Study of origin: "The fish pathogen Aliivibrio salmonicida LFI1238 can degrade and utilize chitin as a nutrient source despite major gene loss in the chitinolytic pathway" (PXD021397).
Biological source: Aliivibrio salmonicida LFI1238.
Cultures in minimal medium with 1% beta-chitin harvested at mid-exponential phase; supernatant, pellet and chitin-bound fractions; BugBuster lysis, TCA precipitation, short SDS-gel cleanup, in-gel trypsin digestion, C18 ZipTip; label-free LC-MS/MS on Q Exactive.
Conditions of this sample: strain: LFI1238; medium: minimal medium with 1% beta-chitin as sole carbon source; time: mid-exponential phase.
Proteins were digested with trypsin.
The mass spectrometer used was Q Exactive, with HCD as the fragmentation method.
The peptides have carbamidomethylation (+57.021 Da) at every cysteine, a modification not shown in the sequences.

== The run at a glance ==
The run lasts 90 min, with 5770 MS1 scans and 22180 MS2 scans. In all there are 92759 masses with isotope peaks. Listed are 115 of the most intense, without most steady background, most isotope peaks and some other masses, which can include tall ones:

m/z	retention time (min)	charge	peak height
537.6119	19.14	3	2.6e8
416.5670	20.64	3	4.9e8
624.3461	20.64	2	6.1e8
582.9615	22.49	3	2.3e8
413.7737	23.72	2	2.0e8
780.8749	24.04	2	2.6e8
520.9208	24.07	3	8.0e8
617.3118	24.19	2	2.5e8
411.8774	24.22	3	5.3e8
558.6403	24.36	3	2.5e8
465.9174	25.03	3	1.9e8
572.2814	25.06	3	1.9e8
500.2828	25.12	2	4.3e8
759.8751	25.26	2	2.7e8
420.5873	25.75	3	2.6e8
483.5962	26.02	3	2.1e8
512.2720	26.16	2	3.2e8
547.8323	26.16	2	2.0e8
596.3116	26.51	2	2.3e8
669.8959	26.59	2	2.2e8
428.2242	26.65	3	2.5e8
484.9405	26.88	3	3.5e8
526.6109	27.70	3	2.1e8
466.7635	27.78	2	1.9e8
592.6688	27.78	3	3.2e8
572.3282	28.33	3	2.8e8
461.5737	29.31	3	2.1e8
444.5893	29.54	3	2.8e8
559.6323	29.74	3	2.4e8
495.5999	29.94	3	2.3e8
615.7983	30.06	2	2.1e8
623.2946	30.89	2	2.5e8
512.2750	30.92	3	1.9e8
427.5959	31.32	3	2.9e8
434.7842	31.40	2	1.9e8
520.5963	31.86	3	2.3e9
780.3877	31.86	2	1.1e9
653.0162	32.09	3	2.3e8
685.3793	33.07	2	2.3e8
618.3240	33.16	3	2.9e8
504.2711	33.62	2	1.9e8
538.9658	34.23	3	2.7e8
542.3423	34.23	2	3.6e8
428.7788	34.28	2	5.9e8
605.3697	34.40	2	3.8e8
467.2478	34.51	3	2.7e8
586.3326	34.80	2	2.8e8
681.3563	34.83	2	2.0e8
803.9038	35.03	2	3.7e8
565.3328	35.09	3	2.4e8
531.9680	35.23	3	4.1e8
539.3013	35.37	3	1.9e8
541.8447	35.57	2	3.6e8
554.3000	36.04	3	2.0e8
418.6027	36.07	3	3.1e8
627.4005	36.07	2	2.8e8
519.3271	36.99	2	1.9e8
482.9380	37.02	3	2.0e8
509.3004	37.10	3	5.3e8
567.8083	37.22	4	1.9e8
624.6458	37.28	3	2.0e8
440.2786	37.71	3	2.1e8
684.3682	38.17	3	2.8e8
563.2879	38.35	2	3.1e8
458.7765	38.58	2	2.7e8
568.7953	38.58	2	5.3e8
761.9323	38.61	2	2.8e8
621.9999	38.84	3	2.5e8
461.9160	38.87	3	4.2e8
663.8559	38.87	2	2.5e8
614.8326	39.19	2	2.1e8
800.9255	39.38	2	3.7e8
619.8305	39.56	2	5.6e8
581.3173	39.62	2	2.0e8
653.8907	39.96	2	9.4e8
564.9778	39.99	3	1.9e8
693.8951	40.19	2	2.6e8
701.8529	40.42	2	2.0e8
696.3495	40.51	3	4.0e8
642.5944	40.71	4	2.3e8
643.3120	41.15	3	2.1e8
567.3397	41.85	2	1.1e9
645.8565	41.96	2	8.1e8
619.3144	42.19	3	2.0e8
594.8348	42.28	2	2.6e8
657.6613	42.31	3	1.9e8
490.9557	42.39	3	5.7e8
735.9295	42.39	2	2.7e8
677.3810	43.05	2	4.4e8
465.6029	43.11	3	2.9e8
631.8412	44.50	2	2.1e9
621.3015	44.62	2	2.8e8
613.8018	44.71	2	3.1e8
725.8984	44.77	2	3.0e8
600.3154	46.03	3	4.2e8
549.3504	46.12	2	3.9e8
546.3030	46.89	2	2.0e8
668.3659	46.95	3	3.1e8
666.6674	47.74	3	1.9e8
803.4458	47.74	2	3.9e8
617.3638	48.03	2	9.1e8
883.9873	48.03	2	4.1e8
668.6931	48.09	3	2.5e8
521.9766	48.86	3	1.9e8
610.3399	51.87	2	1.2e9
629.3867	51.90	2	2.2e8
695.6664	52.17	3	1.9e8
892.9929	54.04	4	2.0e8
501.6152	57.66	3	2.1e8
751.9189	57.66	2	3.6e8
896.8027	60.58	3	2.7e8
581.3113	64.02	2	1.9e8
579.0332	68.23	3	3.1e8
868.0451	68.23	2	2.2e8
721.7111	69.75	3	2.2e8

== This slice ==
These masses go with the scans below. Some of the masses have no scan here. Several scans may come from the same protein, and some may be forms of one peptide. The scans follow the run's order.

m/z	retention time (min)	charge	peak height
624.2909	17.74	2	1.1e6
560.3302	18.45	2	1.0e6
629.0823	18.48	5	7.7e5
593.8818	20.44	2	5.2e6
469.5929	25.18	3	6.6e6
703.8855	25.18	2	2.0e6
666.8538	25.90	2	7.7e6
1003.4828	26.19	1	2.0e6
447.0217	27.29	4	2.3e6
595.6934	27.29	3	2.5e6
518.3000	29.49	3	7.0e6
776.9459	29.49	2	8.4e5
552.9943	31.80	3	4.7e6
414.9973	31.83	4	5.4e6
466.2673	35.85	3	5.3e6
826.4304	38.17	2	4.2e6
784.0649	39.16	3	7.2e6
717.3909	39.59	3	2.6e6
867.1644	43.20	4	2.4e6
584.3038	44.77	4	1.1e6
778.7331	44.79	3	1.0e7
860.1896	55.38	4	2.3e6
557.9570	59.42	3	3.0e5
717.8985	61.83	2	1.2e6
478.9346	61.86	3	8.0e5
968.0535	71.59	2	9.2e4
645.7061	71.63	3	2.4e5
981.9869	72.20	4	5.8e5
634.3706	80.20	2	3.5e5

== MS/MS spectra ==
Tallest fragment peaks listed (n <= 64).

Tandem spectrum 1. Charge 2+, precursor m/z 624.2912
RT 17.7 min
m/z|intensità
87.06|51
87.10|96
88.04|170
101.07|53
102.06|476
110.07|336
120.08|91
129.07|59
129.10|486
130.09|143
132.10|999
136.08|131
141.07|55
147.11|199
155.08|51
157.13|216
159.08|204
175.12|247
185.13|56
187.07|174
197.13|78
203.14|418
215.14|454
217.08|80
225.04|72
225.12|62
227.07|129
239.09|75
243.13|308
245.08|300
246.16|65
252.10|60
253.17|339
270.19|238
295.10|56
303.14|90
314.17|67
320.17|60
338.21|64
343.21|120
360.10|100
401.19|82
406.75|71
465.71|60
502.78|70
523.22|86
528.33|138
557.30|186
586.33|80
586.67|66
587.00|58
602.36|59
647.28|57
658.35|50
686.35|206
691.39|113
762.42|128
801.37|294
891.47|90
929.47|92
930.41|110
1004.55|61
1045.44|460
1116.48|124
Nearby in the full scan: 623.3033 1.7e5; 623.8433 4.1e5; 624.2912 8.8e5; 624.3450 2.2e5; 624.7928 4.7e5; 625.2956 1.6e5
Identified fragments:
- 132.10: y1 +I
- 203.14: y2 +A
- 270.19: b2 +IR
- 557.30: b5 +TGE
- 686.35: b6 +E
- 801.37: b7 +D
- 401.19: b7++
- 930.41: b8 +E
- 465.71: b8++
- 1045.44: b9 +D
- 523.22: b9++
- 1116.48: b10 +A
- 185.13: y2-H2O
- 253.17: b2-NH3
- 658.35: a6
- 360.10: int DED
- 88.04: immonium D
- 102.06: immonium E
First choice: IRTGEEDEDAI - secure
Probable co-eluting peptide: EILEAYGKPAR, 2+, precursor 623.84. Ions: y1 175.12, b2 243.13, y2 246.16, y3 343.21, y5 528.33, y6 691.39, y7 762.42, y8 891.47, y9 1004.55

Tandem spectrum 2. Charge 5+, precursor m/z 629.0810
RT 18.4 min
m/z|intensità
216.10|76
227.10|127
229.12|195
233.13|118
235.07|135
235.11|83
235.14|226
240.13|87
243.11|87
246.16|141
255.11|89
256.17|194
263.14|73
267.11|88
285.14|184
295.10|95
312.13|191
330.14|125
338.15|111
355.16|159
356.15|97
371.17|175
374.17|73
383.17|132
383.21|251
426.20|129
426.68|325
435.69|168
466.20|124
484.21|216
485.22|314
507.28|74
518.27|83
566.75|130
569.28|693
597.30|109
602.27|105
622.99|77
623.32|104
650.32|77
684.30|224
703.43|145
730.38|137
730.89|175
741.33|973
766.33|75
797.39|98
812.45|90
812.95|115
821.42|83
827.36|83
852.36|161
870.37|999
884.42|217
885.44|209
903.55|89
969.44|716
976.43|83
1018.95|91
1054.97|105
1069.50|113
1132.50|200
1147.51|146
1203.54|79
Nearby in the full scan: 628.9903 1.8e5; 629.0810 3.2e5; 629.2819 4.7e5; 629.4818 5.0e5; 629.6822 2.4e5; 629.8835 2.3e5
Identified fragments: nothing assigned
First choice: none found

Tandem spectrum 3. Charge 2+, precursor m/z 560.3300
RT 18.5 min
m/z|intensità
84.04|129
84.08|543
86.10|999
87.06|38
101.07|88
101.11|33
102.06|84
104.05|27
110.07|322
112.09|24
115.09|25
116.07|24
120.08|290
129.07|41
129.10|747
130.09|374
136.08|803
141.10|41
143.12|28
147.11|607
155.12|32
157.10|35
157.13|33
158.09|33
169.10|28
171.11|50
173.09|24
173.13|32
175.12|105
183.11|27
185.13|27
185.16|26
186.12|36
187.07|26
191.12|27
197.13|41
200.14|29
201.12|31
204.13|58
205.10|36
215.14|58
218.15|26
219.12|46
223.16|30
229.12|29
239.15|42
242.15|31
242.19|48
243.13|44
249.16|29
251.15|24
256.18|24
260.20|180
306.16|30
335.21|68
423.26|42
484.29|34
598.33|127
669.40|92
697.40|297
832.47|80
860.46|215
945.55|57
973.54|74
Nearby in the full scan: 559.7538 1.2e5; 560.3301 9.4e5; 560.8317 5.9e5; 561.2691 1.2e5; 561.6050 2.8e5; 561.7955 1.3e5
Identified fragments:
- 147.11: y1 +K
- 260.20: y2 +L
- 423.26: y3 +Y
- 256.18: b2 +VR
- 484.29: b4 +VE
- 598.33: b5 +N
- 697.40: b6 +V
- 860.46: b7 +Y
- 973.54: b8 +L
- 129.10: y1-H2O
- 130.09: y1-NH3
- 242.19: y2-H2O
- 239.15: b2-NH3
- 669.40: a6
- 832.47: a7
- 945.55: a8
- 201.12: int VE-CO
- 229.12: int VE
- 84.04: immonium E-H2O
- 84.08: immonium K-NH3
- 86.10: immonium L/I
- 87.06: immonium N
- 101.11: immonium K
- 102.06: immonium E
- 112.09: immonium R-NH3
- 136.08: immonium Y
First choice: VRVENVYLK - secure

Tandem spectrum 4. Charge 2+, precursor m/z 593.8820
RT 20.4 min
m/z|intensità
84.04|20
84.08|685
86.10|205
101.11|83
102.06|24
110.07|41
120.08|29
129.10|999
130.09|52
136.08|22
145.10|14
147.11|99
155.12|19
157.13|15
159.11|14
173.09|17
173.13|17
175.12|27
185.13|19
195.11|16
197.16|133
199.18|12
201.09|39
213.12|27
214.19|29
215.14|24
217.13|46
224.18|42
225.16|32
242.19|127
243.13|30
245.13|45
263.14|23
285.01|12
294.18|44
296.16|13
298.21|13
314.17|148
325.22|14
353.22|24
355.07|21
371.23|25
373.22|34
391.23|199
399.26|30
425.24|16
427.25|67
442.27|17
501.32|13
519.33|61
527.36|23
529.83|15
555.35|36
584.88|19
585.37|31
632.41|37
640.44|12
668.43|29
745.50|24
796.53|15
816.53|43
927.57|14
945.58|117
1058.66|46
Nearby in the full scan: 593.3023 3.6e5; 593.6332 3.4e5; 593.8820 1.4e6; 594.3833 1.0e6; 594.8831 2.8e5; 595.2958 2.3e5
Identified fragments:
- 147.11: y1 +K
- 294.18: y2 +F
- 391.23: y3 +P
- 519.33: y4 +K
- 632.41: y5 +I
- 745.50: y6 +I
- 816.53: y7 +A
- 945.58: y8 +E
- 1058.66: y9 +I
- 529.83: y9++
- 242.19: b2 +KI
- 371.23: b3 +E
- 442.27: b4 +A
- 555.35: b5 +I
- 668.43: b6 +I
- 796.53: b7 +K
- 129.10: y1-H2O
- 130.09: y1-NH3
- 373.22: y3-H2O
- 501.32: y4-H2O
- 927.57: y8-H2O
- 224.18: b2-H2O
- 225.16: b2-NH3
- 353.22: b3-H2O
- 425.24: b4-NH3
- 101.11: a1
- 214.19: a2
- 527.36: a5
- 640.44: a6
- 584.88: precursor-H2O++
- 585.37: precursor-NH3++
- 296.16: int IEA-H2O
- 298.21: int AII
- 314.17: int IEA
- 427.25: int IEAI
- 84.04: immonium E-H2O
- 84.08: immonium K-NH3
- 86.10: immonium L/I
- 102.06: immonium E
- 120.08: immonium F
First choice: KIEAIIKPFK - secure

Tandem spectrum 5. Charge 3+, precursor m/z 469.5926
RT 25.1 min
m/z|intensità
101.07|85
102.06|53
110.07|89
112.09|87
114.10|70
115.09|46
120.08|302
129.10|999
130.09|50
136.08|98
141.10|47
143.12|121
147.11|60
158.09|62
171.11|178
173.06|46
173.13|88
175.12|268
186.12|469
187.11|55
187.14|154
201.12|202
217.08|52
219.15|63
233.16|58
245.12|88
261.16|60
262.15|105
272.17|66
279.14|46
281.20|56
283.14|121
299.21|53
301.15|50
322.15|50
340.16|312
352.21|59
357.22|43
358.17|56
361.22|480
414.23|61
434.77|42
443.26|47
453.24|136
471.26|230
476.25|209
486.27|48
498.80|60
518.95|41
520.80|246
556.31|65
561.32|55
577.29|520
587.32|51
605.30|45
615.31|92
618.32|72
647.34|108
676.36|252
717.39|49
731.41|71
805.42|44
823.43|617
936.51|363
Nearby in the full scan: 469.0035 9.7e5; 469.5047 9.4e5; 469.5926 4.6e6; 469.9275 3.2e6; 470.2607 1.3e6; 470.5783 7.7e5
Identified fragments:
- 175.12: y1 +R
- 262.15: y2 +S
- 361.22: y3 +V
- 476.25: y4 +D
- 577.29: y5 +T
- 676.36: y6 +V
- 823.43: y7 +F
- 936.51: y8 +I
- 561.32: y10++ +GK
- 647.34: y12++ +GD
- 171.11: b2 +IG
- 471.26: b5 +DGK
- 731.41: b7 +IF
- 158.09: y1-NH3
- 245.12: y2-NH3
- 805.42: y7-H2O
- 453.24: b5-H2O
- 143.12: a2
- 443.26: a5
- 173.06: int GD
- 173.13: int VT-CO
- 186.12: int GK
- 187.11: int VS
- 201.12: int VT
- 217.08: int TD
- 233.16: int IF-CO
- 261.16: int IF
- 299.21: int GKI
- 301.15: int DGK
- 358.17: int GDGK
- 414.23: int DGKI
- 112.09: immonium R-NH3
- 120.08: immonium F
First choice: IGDGKIFVTDVSR - secure

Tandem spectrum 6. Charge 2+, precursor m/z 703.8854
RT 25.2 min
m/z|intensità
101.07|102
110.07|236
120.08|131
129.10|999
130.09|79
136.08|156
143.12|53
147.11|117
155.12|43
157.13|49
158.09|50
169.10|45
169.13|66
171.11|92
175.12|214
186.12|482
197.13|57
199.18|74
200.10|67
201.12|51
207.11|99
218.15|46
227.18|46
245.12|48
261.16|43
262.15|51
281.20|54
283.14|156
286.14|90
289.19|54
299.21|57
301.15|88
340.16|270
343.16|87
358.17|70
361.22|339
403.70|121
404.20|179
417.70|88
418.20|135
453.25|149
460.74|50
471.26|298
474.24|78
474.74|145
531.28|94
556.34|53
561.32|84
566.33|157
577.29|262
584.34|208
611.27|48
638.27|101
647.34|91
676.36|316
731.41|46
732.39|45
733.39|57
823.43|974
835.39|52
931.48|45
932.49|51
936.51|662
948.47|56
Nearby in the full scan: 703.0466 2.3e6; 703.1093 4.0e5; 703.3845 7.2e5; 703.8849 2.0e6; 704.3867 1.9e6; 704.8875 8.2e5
The same neutral mass as scan 5, at another charge and at about the same time. Shared peaks include that scan's y2, y3, y5, y6, y7, y8, y10++ and y12++.
Identified fragments:
- 175.12: y1 +R
- 262.15: y2 +S
- 361.22: y3 +V
- 577.29: y5 +TD
- 676.36: y6 +V
- 823.43: y7 +F
- 936.51: y8 +I
- 561.32: y10++ +GK
- 647.34: y12++ +GD
- 171.11: b2 +IG
- 286.14: b3 +D
- 343.16: b4 +G
- 471.26: b5 +K
- 584.34: b6 +I
- 731.41: b7 +F
- 158.09: y1-NH3
- 245.12: y2-NH3
- 453.25: b5-H2O
- 566.33: b6-H2O
- 143.12: a2
- 556.34: a6
- 186.12: int GK
- 201.12: int VT
- 261.16: int IF
- 299.21: int GKI
- 301.15: int DGK
- 358.17: int GDGK
- 120.08: immonium F
First choice: IGDGKIFVTDVSR - secure

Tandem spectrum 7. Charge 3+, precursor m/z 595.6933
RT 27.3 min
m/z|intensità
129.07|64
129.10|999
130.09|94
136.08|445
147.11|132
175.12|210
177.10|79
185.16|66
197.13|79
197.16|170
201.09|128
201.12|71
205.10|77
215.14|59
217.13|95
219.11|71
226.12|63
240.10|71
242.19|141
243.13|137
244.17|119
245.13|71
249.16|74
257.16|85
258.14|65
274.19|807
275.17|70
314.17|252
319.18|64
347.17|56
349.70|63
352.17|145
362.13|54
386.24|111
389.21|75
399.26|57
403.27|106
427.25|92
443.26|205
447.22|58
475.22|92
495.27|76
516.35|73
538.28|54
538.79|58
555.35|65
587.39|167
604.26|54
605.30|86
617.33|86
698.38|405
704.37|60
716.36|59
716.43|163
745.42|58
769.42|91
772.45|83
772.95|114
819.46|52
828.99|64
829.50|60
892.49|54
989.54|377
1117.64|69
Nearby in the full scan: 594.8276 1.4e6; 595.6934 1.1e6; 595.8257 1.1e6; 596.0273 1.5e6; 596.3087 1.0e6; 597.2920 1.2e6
Compared with scan 4, the neutral mass is about 598.31 Da heavier. Shared peaks include that scan's b2 and b5. Shifted by that mass, divided by the ion's charge: that scan's y1 to 745.42 (y6 here), y2 to 892.49 (y7 here), y3 to 989.54 (y8 here), y4 to 1117.64 (y9 here), y9++ to 828.99 (y14++ here).
Identified fragments:
- 175.12: y1 +R
- 274.19: y2 +V
- 389.21: y3 +D
- 617.33: y5 +LD
- 745.42: y6 +K
- 892.49: y7 +F
- 989.54: y8 +P
- 495.27: y8++
- 1117.64: y9 +K
- 772.45: y13++
- 828.99: y14++ +I
- 242.19: b2 +KI
- 555.35: b5 +EAI
- 257.16: y2-NH3
- 314.17: int IEA
- 427.25: int IEAI
- 716.36: int PFKLDD
- 772.95: y13++ 13C
First choice: KIEAIIKPFKLDDVR - secure
Probable co-eluting peptide: GFFAAPGTPQAK, 2+, precursor 596.31. Ions: y1 147.11, b2 205.10, b3 352.17, y4 443.26, y7 698.38, y8 769.42

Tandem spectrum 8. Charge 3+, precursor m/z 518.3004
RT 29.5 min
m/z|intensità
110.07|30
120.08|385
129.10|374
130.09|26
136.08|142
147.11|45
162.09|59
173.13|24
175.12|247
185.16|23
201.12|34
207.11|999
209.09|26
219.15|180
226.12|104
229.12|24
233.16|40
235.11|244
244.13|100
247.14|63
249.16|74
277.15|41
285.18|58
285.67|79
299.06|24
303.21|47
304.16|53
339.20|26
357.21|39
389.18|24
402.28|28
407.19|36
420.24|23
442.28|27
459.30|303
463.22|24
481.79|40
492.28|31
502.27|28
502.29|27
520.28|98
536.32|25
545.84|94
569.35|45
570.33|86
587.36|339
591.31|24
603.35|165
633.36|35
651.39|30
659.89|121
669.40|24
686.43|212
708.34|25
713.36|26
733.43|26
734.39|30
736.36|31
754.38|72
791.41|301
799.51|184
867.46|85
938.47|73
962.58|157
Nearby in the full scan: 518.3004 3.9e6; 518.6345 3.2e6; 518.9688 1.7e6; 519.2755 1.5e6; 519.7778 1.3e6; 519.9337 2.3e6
Identified fragments:
- 175.12: y1 +R
- 303.21: y2 +K
- 402.28: y3 +V
- 459.30: y4 +G
- 587.36: y5 +Q
- 686.43: y6 +V
- 799.51: y7 +L
- 962.58: y8 +Y
- 481.79: y8++
- 545.84: y9++ +K
- 603.35: y10++ +D
- 659.89: y11++ +L
- 733.43: y12++ +F
- 235.11: b2 +SF
- 463.22: b4 +LD
- 591.31: b5 +K
- 754.38: b6 +Y
- 867.46: b7 +L
- 442.28: y4-NH3
- 570.33: y5-NH3
- 285.67: y5-NH3++
- 669.40: y6-NH3
- 736.36: b6-H2O
- 207.11: a2
- 201.12: int LD-CO
- 229.12: int LD
- 244.13: int DK
- 249.16: int YL-CO
- 277.15: int YL
- 357.21: int LDK
- 407.19: int DKY
- 520.28: int LDKY
- 120.08: immonium F
- 136.08: immonium Y
First choice: SFLDKYLVQGVKR - secure

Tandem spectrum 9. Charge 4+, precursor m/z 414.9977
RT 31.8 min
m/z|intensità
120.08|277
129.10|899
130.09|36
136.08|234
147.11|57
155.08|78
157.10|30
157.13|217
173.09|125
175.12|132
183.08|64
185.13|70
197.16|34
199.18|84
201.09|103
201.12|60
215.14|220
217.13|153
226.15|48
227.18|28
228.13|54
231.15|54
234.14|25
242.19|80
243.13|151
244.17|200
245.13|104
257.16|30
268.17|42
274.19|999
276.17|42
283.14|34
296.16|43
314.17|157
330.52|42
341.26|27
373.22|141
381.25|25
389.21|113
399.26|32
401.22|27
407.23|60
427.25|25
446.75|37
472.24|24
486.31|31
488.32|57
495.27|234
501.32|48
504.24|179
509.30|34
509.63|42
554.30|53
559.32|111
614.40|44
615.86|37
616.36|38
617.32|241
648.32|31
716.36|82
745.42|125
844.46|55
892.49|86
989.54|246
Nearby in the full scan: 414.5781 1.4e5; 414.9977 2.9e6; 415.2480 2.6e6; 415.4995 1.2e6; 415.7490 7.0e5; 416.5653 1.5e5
Compared with scan 7, the neutral mass is about 128.10 Da lighter. Shared peaks include that scan's y1, y2, y3, y5, y6, y7, y8 and y8++. Moved by the same mass: scan 7's b5 to 427.25 (b4 here).
Identified fragments:
- 175.12: y1 +R
- 274.19: y2 +V
- 389.21: y3 +D
- 504.24: y4 +D
- 617.32: y5 +L
- 745.42: y6 +K
- 892.49: y7 +F
- 446.75: y7++
- 989.54: y8 +P
- 495.27: y8++
- 330.52: y8+++
- 559.32: y9++ +K
- 615.86: y10++ +I
- 243.13: b2 +IE
- 314.17: b3 +A
- 427.25: b4 +I
- 257.16: y2-NH3
- 296.16: b3-H2O
- 215.14: a2
- 399.26: a4
- 157.13: int AI-CO
- 173.09: int EA-CO
- 183.08: int EA-H2O
- 185.13: int AI
- 199.18: int II-CO
- 201.09: int EA
- 217.13: int PF-CO
- 226.15: int KP
- 227.18: int II
- 242.19: int IK
- 245.13: int PF
- 276.17: int FK
- 373.22: int KPF
- 472.24: int KLDD
- 486.31: int IKPF
- 501.32: int KPFK
- 716.36: int PFKLDD
- 120.08: immonium F
- 616.36: y10++ 13C
First choice: IEAIIKPFKLDDVR - secure

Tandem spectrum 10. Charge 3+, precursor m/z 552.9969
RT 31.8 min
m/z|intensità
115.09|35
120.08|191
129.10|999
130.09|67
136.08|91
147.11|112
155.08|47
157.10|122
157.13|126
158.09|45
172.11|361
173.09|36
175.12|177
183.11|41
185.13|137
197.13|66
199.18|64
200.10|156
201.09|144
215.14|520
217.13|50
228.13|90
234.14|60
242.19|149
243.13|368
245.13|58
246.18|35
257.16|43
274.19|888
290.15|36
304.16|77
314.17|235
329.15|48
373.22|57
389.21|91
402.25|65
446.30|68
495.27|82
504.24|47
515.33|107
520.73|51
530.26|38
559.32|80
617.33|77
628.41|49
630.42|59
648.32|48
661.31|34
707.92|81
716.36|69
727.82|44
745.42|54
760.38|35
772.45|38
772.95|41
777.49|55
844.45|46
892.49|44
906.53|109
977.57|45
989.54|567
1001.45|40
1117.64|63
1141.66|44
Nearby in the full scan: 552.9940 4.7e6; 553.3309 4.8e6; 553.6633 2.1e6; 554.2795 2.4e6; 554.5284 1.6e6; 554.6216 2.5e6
Same neutral mass as scan 9, at another charge and at about the same time. The peaks in common include scan 9's y3, y4, y5, y6, y7, y8, y8++ and y9++.
Identified fragments:
- 175.12: y1 +R
- 274.19: y2 +V
- 389.21: y3 +D
- 504.24: y4 +D
- 617.33: y5 +L
- 745.42: y6 +K
- 892.49: y7 +F
- 989.54: y8 +P
- 495.27: y8++
- 1117.64: y9 +K
- 559.32: y9++
- 707.92: y12++ +AII
- 772.45: y13++ +E
- 243.13: b2 +IE
- 314.17: b3 +A
- 158.09: y1-NH3
- 257.16: y2-NH3
- 215.14: a2
- 157.13: int AI-CO
- 173.09: int EA-CO
- 185.13: int AI
- 201.09: int EA
- 217.13: int PF-CO
- 242.19: int IK
- 245.13: int PF
- 373.22: int KPF
- 716.36: int PFKLDD
- 120.08: immonium F
- 772.95: y13++ 13C
First choice: IEAIIKPFKLDDVR - secure

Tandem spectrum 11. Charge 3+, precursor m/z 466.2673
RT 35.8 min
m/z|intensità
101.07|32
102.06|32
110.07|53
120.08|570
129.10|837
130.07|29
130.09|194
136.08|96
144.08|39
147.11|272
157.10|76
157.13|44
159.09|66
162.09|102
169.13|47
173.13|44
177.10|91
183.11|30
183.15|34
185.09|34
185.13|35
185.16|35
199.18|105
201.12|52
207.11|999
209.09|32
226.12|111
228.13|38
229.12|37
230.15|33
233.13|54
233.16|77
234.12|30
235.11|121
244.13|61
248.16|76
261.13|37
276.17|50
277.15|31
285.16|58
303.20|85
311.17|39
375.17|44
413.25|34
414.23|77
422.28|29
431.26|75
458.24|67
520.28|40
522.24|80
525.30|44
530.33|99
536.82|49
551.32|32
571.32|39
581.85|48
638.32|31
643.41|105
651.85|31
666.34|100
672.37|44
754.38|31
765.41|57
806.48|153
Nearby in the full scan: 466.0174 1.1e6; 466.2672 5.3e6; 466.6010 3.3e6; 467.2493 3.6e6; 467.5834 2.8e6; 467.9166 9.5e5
Against scan 8, the neutral mass is about 156.10 Da lighter. Recurring here: scan 8's b2 and b6. Moved by the same mass: that scan's y2 to 147.11 (y1 here), y4 to 303.20 (y3 here), y5 to 431.26 (y4 here), y6 to 530.33 (y5 here), y7 to 643.41 (y6 here).
Identified fragments:
- 147.11: y1 +K
- 303.20: y3 +GV
- 431.26: y4 +Q
- 530.33: y5 +V
- 643.41: y6 +L
- 806.48: y7 +Y
- 525.30: y9++ +DK
- 581.85: y10++ +L
- 235.11: b2 +SF
- 754.38: b6
- 129.10: y1-H2O
- 130.09: y1-NH3
- 413.25: y4-H2O
- 414.23: y4-NH3
- 207.11: a2
- 157.10: int GV
- 201.12: int LD-CO
- 228.13: int VQ
- 229.12: int LD
- 244.13: int DK
- 277.15: int YL
- 285.16: int VQG
- 520.28: int LDKY
- 101.07: immonium Q
- 120.08: immonium F
- 136.08: immonium Y
First choice: SFLDKYLVQGVK - secure
Probable co-eluting peptide: M[Oxidation]INFLVDEFKK, 3+, precursor 467.25. Ions: b2 261.13, b3 375.17, y3 422.28, b4 522.24, y4 551.32, y5 666.34, y6 765.41

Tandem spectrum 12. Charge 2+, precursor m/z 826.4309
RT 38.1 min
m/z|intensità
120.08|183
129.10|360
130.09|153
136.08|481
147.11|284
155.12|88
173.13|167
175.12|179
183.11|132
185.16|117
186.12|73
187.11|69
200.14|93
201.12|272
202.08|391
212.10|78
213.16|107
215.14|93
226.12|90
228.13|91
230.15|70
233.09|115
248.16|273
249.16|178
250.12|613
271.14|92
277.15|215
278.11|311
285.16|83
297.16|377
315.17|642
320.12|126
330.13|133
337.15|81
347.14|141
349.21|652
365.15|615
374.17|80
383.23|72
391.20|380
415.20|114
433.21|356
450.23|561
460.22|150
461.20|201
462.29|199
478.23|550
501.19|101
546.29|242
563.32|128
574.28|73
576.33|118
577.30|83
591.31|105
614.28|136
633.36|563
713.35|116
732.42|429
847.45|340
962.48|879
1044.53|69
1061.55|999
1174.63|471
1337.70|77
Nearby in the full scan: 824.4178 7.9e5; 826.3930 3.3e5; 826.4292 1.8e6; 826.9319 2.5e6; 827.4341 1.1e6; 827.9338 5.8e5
Identified fragments: nothing assigned
First choice: no confident match

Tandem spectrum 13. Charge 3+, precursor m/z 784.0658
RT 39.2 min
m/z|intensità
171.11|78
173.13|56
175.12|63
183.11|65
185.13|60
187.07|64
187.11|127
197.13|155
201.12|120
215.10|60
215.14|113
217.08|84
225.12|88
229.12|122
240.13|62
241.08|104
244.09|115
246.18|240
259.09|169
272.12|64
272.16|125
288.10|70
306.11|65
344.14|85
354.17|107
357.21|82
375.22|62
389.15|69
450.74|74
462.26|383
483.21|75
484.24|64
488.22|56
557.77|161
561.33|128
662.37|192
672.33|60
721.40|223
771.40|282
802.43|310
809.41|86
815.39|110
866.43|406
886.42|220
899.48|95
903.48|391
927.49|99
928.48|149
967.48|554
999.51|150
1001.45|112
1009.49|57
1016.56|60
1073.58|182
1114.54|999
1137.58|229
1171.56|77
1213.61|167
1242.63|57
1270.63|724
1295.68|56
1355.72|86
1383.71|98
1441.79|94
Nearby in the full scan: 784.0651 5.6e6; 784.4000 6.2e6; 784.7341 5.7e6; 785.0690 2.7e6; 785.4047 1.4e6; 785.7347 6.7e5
Identified fragments:
- 246.18: y2 +VK
- 375.22: y3 +E
- 462.26: y4 +S
- 561.33: y5 +V
- 662.37: y6 +T
- 809.41: y7 +M[Oxidation]
- 866.43: y8 +G
- 967.48: y9 +T
- 484.24: y9++
- 1137.58: y11 +GI
- 229.12: b2 +LD
- 344.14: b3 +D
- 815.39: b7
- 928.48: b8 +L
- 999.51: b9 +A
- 1114.54: b10 +D
- 557.77: b10++
- 1213.61: b11 +V
- 1270.63: b12 +G
- 1383.71: b13 +I
- 771.40: b15++ +TG
- 357.21: y3-H2O
- 272.16: y5-H2O++
- 802.43: y8-CH4SO
- 903.48: y9-CH4SO
- 1016.56: y10-CH4SO
- 1073.58: y11-CH4SO
- 886.42: b17-H2O++
- 201.12: a2
- 1242.63: a12
- 1355.72: a13
- 171.11: int GI
- 185.13: int LA
- 187.07: int AD
- 187.11: int VS
- 197.13: int IT-H2O
- 215.10: int DV
- 215.14: int IT
- 217.08: int ES
- 272.12: int DVG
- 288.10: int TGM[Oxidation]-H2O
- 306.11: int TGM[Oxidation]
First choice: LDDVRESLADVGITGM[Oxidation]TVSEVK - secure

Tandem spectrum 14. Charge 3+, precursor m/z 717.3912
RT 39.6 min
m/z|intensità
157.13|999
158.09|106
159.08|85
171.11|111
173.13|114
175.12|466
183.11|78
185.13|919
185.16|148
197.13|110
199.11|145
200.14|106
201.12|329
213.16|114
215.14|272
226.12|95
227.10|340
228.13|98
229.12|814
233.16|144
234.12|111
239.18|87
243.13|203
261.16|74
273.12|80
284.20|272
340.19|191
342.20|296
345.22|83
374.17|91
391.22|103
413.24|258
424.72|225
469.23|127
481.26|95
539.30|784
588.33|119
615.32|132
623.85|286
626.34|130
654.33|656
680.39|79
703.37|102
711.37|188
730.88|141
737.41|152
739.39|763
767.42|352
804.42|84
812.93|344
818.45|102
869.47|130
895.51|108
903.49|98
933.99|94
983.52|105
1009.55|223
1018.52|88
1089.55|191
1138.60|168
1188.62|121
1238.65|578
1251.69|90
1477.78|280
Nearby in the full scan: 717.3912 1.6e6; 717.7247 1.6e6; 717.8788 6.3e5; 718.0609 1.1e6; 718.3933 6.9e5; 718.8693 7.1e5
Identified fragments:
- 175.12: y1 +R
- 345.22: y3 +AV
- 539.30: y5 +GH
- 654.33: y6 +N[Deamidated]
- 767.42: y7 +I
- 895.51: y8 +K
- 1009.55: y9 +N
- 1138.60: y10 +E
- 626.34: y11++ +L
- 1477.78: y13 +PE
- 739.39: y13++
- 812.93: y14++ +F
- 869.47: y15++ +I
- 933.99: y16++ +E
- 983.52: y17++ +V
- 185.13: b2 +AI
- 284.20: b3 +V
- 413.24: b4 +E
- 158.09: y1-NH3
- 730.88: y13-NH3++
- 804.42: y14-NH3++
- 157.13: a2
- 171.11: int AV
- 185.16: int IV-CO
- 199.11: int PE-CO
- 201.12: int VE-CO
- 213.16: int IV
- 215.14: int EI-CO
- 227.10: int PE
- 229.12: int VE
- 233.16: int IF-CO
- 243.13: int EI
- 261.16: int IF
- 340.19: int PEL
- 342.20: int IVE
- 374.17: int FPE
- 469.23: int PELE
- 711.37: int PELENK
First choice: AIVEIFPELENKIN[Deamidated]GHAVR - secure

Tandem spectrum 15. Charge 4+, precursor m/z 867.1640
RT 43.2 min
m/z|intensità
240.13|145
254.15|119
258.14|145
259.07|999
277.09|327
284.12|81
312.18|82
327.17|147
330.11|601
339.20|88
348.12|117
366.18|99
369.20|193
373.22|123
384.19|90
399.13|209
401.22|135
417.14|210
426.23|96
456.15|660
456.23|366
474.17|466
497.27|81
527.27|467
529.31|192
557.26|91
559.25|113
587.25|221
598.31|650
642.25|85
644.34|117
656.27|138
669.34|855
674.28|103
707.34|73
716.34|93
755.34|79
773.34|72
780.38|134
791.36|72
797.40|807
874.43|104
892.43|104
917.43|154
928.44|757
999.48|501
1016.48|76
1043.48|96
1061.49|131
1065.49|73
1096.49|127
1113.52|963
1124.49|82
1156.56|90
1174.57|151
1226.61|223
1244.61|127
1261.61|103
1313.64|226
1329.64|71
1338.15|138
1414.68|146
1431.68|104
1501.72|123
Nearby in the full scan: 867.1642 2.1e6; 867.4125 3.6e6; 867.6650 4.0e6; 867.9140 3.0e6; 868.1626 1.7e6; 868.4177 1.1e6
Identified fragments: nothing assigned
First choice: unknown

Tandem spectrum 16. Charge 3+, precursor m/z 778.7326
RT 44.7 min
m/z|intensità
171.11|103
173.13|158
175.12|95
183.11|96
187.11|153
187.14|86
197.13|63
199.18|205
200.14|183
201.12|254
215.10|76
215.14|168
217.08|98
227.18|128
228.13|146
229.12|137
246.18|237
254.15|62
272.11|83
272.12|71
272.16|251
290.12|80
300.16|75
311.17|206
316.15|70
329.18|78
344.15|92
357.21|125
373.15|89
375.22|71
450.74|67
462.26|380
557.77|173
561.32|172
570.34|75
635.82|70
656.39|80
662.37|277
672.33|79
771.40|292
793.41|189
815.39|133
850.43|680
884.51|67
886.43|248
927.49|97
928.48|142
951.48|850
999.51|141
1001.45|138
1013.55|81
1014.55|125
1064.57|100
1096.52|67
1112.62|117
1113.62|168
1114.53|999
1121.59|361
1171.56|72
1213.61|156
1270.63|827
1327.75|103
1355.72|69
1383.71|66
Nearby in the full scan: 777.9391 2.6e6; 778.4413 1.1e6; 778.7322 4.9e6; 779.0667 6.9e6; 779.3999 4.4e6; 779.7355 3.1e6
Compared with scan 13, the neutral mass is about 16.00 Da lighter. The peaks in common include that scan's b12, b13, b15++, y2, y3, y4, y5 and y6. Shifted by that mass: scan 13's y7 to 793.41, y8 to 850.43, y9 to 951.48, y11 to 1121.59.
Identified fragments:
- 246.18: y2 +VK
- 375.22: y3 +E
- 462.26: y4 +S
- 561.32: y5 +V
- 662.37: y6 +T
- 793.41: y7 +M
- 850.43: y8 +G
- 951.48: y9 +T
- 1064.57: y10 +I
- 1121.59: y11 +G
- 229.12: b2 +LD
- 344.15: b3 +D
- 815.39: b7
- 928.48: b8 +L
- 999.51: b9 +A
- 1114.53: b10 +D
- 557.77: b10++
- 1213.61: b11 +V
- 1270.63: b12 +G
- 635.82: b12++
- 1383.71: b13 +I
- 771.40: b15++ +TG
- 357.21: y3-H2O
- 272.16: y5-H2O++
- 1096.52: b10-H2O
- 201.12: a2
- 316.15: a3
- 1355.72: a13
- 171.11: int GI
- 187.11: int VS
- 187.14: int IT-CO
- 197.13: int IT-H2O
- 215.10: int DV
- 215.14: int IT
- 217.08: int ES
- 272.11: int TGM-H2O
- 272.12: int DVG
- 290.12: int TGM
- 300.16: int LAD
- 329.18: int GITG
First choice: LDDVRESLADVGITGMTVSEVK - secure

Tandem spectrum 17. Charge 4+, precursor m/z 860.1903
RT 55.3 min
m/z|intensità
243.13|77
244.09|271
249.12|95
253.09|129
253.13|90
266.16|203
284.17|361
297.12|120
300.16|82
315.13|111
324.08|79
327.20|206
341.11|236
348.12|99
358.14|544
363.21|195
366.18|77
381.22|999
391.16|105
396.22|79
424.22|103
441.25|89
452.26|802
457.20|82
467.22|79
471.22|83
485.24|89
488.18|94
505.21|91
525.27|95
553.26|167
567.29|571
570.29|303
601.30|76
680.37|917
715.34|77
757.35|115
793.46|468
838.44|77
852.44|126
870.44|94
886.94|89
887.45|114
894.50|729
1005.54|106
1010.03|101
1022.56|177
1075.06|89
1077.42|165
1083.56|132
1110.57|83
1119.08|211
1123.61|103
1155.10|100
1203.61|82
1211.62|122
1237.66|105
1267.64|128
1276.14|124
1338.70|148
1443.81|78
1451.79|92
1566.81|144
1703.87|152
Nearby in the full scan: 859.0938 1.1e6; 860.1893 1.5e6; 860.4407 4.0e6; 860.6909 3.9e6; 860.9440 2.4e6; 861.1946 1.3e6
Identified fragments:
- 284.17: y2 +HK
- 381.22: y3 +P
- 452.26: y4 +A
- 567.29: y5 +D
- 680.37: y6 +L
- 793.46: y7 +I
- 894.50: y8 +T
- 1022.56: y9 +Q
- 1123.61: y10 +T
- 1237.66: y11 +N
- 1338.70: y12 +T
- 1451.79: y13 +L
- 1566.81: y14 +D
- 1703.87: y15 +H
- 852.44: y15++
- 1010.03: y18++ +TTI
- 1083.56: y19++ +F
- 1119.08: y20++ +A
- 1211.62: y22++ +NA
- 1276.14: y23++ +E
- 327.20: b3 +VIN
- 441.25: b4 +N
- 570.29: b5 +E
- 266.16: y2-H2O
- 363.21: y3-H2O
- 1005.54: y9-NH3
- 1075.06: y19-NH3++
- 1110.57: y20-NH3++
- 1267.64: y23-NH3++
- 424.22: b4-NH3
- 553.26: b5-NH3
- 757.35: b7-NH3
- 870.44: b8-NH3
- 243.13: int IE
- 244.09: int NE
- 249.12: int FT
- 253.09: int HD
- 297.12: int ENA-H2O
- 300.16: int GIE
- 315.13: int ENA
- 358.14: int NNE
- 366.18: int IHD
- 391.16: int NEF
- 467.22: int TIHD
- 471.22: int INNE
- 505.21: int NNEF
First choice: VINNEFGIENAAFTTIHDLTNTQTILDAPHK - secure

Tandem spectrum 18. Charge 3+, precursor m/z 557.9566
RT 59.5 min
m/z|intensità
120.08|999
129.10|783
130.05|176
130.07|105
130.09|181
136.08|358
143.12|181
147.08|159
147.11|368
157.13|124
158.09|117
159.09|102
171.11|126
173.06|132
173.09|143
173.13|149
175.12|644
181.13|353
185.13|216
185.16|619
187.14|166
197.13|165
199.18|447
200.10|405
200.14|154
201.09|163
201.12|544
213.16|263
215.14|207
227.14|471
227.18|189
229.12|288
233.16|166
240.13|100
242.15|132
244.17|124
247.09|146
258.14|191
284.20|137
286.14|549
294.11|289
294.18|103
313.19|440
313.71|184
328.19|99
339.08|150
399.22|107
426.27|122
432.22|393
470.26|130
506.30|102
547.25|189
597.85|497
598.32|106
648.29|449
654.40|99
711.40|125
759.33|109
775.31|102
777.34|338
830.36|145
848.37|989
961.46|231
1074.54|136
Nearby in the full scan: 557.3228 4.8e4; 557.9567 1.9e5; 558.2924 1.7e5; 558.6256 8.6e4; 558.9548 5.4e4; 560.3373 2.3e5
Identified fragments:
- 175.12: y1 +R
- 432.22: y3 +QE
- 547.25: y4 +D
- 648.29: y5 +T
- 777.34: y6 +E
- 848.37: y7 +A
- 961.46: y8 +I
- 1074.54: y9 +L
- 173.06: b2 +DG
- 286.14: b3 +L
- 399.22: b4 +L
- 470.26: b5 +A
- 598.32: b6 +Q
- 711.40: b7 +L
- 158.09: y1-NH3
- 759.33: y6-H2O
- 830.36: y7-H2O
- 258.14: a3
- 284.20: int GLL
- 313.19: int LAQ
- 426.27: int LLAQ
First choice: DGLLAQLIAETDQER - secure

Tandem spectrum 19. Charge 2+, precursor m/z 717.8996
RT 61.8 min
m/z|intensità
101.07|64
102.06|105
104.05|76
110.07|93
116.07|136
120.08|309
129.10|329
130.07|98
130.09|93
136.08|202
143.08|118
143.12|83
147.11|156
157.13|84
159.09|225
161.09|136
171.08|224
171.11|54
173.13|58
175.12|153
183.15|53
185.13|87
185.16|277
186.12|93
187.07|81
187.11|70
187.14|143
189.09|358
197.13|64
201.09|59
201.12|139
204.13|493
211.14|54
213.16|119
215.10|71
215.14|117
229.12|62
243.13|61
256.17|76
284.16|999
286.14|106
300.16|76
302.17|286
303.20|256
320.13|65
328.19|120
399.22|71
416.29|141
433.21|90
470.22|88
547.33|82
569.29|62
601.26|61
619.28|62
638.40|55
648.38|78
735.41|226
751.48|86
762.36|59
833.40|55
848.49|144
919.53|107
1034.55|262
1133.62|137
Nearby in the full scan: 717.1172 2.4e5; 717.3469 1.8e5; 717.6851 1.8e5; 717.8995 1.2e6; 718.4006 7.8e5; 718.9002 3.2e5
Identified fragments:
- 147.11: y1 +K
- 204.13: y2 +G
- 303.20: y3 +V
- 416.29: y4 +L
- 547.33: y5 +M
- 648.38: y6 +T
- 735.41: y7 +S
- 848.49: y8 +L
- 919.53: y9 +A
- 1034.55: y10 +D
- 1133.62: y11 +V
- 189.09: b2 +ST
- 302.17: b3 +I
- 129.10: y1-H2O
- 130.09: y1-NH3
- 186.12: y2-H2O
- 187.11: y2-NH3
- 171.08: b2-H2O
- 284.16: b3-H2O
- 569.29: b6-H2O
- 161.09: a2
- 157.13: int AL-CO
- 173.13: int LS-CO
- 185.13: int AL
- 185.16: int IV-CO
- 187.07: int DA
- 187.14: int TI-CO
- 197.13: int TI-H2O
- 201.12: int LS
- 213.16: int IV
- 215.10: int VD
- 215.14: int TI
- 286.14: int VDA
- 300.16: int DAL
- 320.13: int STM
- 328.19: int IVD
- 399.22: int IVDA
- 433.21: int LSTM
- 104.05: immonium M
First choice: STIVDALSTMLVGK - secure

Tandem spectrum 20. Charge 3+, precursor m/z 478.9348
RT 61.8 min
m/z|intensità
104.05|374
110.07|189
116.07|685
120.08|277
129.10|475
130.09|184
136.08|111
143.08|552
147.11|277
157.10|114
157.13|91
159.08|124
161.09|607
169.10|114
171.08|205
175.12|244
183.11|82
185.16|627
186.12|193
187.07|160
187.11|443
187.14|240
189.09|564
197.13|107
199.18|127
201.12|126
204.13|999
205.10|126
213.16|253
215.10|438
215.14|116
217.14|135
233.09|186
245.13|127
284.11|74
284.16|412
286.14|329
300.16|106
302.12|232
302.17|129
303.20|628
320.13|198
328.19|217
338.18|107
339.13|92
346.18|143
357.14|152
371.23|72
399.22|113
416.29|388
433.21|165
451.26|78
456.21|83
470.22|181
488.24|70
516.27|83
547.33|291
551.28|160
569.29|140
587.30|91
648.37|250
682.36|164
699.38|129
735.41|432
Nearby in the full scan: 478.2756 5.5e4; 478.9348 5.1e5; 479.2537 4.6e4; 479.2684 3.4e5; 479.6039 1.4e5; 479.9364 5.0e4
Same neutral mass as scan 19, in a different charge state and at about the same time. Shared peaks include scan 19's b3, y1, y2, y3, y4, y5, y6 and y7.
Identified fragments:
- 147.11: y1 +K
- 204.13: y2 +G
- 303.20: y3 +V
- 416.29: y4 +L
- 547.33: y5 +M
- 648.37: y6 +T
- 735.41: y7 +S
- 189.09: b2 +ST
- 302.17: b3 +I
- 516.27: b5 +VD
- 587.30: b6 +A
- 129.10: y1-H2O
- 130.09: y1-NH3
- 186.12: y2-H2O
- 187.11: y2-NH3
- 451.26: y9-H2O++
- 171.08: b2-H2O
- 284.16: b3-H2O
- 569.29: b6-H2O
- 161.09: a2
- 157.10: int VG
- 159.08: int DA-CO
- 183.11: int LS-H2O
- 185.16: int IV-CO
- 187.07: int DA
- 187.14: int TI-CO
- 197.13: int TI-H2O
- 201.12: int LS
- 205.10: int TM-CO
- 213.16: int IV
- 215.10: int VD
- 215.14: int TI
- 217.14: int ML-CO
- 233.09: int TM
- 245.13: int ML
- 286.14: int VDA
- 300.16: int DAL
- 302.12: int STM-H2O
- 320.13: int STM
- 328.19: int IVD
- 346.18: int TML
- 399.22: int IVDA
- 433.21: int LSTM
- 104.05: immonium M
First choice: STIVDALSTMLVGK - secure

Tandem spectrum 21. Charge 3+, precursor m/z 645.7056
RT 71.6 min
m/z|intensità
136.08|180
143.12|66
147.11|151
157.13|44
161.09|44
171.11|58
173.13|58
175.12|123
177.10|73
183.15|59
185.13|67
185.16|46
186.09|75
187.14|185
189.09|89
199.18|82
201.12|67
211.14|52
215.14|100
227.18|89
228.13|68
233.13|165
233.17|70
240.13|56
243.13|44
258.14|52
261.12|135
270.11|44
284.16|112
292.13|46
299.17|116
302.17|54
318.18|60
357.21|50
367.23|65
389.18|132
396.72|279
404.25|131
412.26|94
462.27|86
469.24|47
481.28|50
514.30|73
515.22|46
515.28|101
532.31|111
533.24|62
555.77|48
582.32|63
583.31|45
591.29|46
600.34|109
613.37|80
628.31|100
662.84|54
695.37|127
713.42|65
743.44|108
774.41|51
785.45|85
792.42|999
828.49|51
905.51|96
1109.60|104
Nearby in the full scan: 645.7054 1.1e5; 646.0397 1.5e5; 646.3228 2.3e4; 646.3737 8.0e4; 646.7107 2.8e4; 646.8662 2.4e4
Identified fragments:
- 147.11: y1 +K
- 404.25: y4 +GSI
- 532.31: y5 +Q
- 695.37: y6 +Y
- 792.42: y7 +P
- 396.72: y7++
- 905.51: y8 +L
- 1109.60: y10 +GF
- 189.09: b2 +TS
- 302.17: b3 +L
- 600.34: b6 +INA
- 713.42: b7 +L
- 514.30: y5-H2O
- 515.28: y5-NH3
- 258.14: y5-NH3++
- 774.41: y7-H2O
- 284.16: b3-H2O
- 582.32: b6-H2O
- 583.31: b6-NH3
- 161.09: a2
- 143.12: int LG-CO
- 157.13: int AL-CO
- 171.11: int LG
- 173.13: int SL-CO
- 183.15: int LP-CO
- 185.13: int AL
- 186.09: int NA
- 199.18: int LI-CO
- 201.12: int SL
- 211.14: int LP
- 227.18: int LI
- 228.13: int IN
- 233.13: int PY-CO
- 261.12: int PY
- 292.13: int YQ
- 299.17: int INA
- 318.18: int LGF
- 389.18: int PYQ
- 412.26: int LINA
- 533.24: int PYQGS
- 136.08: immonium Y
First choice: TSLINALLGFLPYQGSIK - secure

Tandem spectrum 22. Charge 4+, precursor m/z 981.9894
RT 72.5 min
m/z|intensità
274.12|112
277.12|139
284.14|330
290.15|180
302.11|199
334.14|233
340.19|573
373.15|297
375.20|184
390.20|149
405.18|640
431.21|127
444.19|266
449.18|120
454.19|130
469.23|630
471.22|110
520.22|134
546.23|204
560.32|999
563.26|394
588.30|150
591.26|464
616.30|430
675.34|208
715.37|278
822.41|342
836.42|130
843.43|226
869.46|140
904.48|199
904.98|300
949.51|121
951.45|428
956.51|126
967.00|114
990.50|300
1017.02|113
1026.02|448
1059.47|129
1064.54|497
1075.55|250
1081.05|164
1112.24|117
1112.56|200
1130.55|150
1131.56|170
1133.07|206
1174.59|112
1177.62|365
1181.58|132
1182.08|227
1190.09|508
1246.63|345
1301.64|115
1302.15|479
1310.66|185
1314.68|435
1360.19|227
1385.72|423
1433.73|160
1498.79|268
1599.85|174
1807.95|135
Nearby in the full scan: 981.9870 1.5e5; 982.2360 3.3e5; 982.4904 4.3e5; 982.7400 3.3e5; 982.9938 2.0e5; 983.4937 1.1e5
Identified fragments:
- 560.32: y5
- 675.34: y6 +D
- 822.41: y7 +F
- 951.45: y8 +E
- 1064.54: y9 +L
- 1177.62: y10 +L
- 1314.68: y11 +H
- 1385.72: y12 +A
- 1498.79: y13 +L
- 1599.85: y14 +T
- 1807.95: y16 +AH
- 904.48: y16++
- 990.50: y18++ +GD
- 1026.02: y19++ +A
- 1075.55: y20++ +V
- 1133.07: y21++ +D
- 1190.09: y22++ +N
- 1246.63: y23++ +I
- 1310.66: y24++ +Q
- 1360.19: y25++ +V
- 1433.73: y26++ +F
- 290.15: b3 +AAF
- 405.18: b4 +D
- 591.26: b5 +W
- 1059.47: b9
- 1181.58: y22-NH3++
- 1302.15: y24-NH3++
- 563.26: a5
- 274.12: int DW-CO
- 277.12: int EF
- 284.14: int WP
- 302.11: int DW
- 334.14: int AFD
- 340.19: int PEL
- 375.20: int FVQ
- 390.20: int LEF
- 449.18: int FDW
- 469.23: int PELE
- 471.22: int QIND
- 520.22: int AFDW
- 546.23: int FDWP
- 616.30: int PELEF
- 715.37: int PELEFV
- 904.98: y16++ 13C
- 1182.08: y22-NH3++ 13C
First choice: AAFDWPELEFVQINDVAGDAHTLAHLLEFDSIQGR - secure

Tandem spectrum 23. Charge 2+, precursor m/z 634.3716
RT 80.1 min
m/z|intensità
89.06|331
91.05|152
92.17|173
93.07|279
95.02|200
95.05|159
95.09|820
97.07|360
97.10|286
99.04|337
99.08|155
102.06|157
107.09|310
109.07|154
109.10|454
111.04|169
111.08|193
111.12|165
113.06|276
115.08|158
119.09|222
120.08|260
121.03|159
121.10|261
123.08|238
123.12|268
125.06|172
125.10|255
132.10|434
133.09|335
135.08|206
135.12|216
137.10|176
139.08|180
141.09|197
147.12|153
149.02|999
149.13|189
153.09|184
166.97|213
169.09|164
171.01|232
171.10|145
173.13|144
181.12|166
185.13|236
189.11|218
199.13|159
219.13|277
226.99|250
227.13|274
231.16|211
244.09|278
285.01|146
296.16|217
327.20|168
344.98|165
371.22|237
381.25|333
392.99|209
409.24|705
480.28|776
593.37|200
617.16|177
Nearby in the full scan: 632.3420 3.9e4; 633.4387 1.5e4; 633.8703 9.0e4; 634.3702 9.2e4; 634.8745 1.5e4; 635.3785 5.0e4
Identified fragments: nothing assigned
First choice: unassigned

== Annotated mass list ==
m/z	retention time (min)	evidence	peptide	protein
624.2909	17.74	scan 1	IRTGEEDEDAI	glnB
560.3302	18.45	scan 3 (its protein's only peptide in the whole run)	VRVENVYLK	DNA-binding protein (B6ENH2) (rests on one peptide)
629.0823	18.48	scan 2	unknown	-
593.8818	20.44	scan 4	KIEAIIKPFK	glnB
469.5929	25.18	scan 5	IGDGKIFVTDVSR	glnB
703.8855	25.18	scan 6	IGDGKIFVTDVSR	glnB
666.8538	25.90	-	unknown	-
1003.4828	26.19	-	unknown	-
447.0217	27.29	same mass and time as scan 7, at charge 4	KIEAIIKPFKLDDVR	glnB
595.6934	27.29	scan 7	KIEAIIKPFKLDDVR	glnB
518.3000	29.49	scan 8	SFLDKYLVQGVKR	gap
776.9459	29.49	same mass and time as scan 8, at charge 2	SFLDKYLVQGVKR	gap
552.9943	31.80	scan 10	IEAIIKPFKLDDVR	glnB
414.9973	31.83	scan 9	IEAIIKPFKLDDVR	glnB
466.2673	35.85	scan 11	SFLDKYLVQGVK	gap
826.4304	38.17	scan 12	unknown	-
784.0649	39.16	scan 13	LDDVRESLADVGITGM[Oxidation]TVSEVK	glnB
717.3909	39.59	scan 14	AIVEIFPELENKIN[Deamidated]GHAVR	gap
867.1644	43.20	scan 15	unknown	-
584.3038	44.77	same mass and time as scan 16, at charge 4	LDDVRESLADVGITGMTVSEVK	glnB
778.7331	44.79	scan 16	LDDVRESLADVGITGMTVSEVK	glnB
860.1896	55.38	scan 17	VINNEFGIENAAFTTIHDLTNTQTILDAPHK	gap
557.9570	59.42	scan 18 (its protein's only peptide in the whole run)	DGLLAQLIAETDQER	Aldehyde dehydrogenase domain-containing protein (B6ES86) (rests on one peptide)
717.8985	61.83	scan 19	STIVDALSTMLVGK	gap
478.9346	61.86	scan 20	STIVDALSTMLVGK	gap
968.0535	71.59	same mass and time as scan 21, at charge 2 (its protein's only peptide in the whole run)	TSLINALLGFLPYQGSIK	cydD (rests on one peptide)
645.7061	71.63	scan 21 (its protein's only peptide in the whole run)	TSLINALLGFLPYQGSIK	cydD (rests on one peptide)
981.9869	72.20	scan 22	AAFDWPELEFVQINDVAGDAHTLAHLLEFDSIQGR	gap
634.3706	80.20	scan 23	unknown	-

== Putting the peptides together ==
- Scans 1, 4, 5, 6, 7, 9, 10, 13 and 16: 6 peptides of Nitrogen regulatory protein P-II (glnB, B6EJW1). These scans cover residues 3-34, 86-98 and 102-112 of its 112 residues.
- Scans 8, 11, 14, 17, 19, 20 and 22: 6 peptides of Glyceraldehyde-3-phosphate dehydrogenase (gap, B6EN84). These scans cover residues 20-54, 103-115, 163-193, 215-233 and 291-304 of its 333 residues.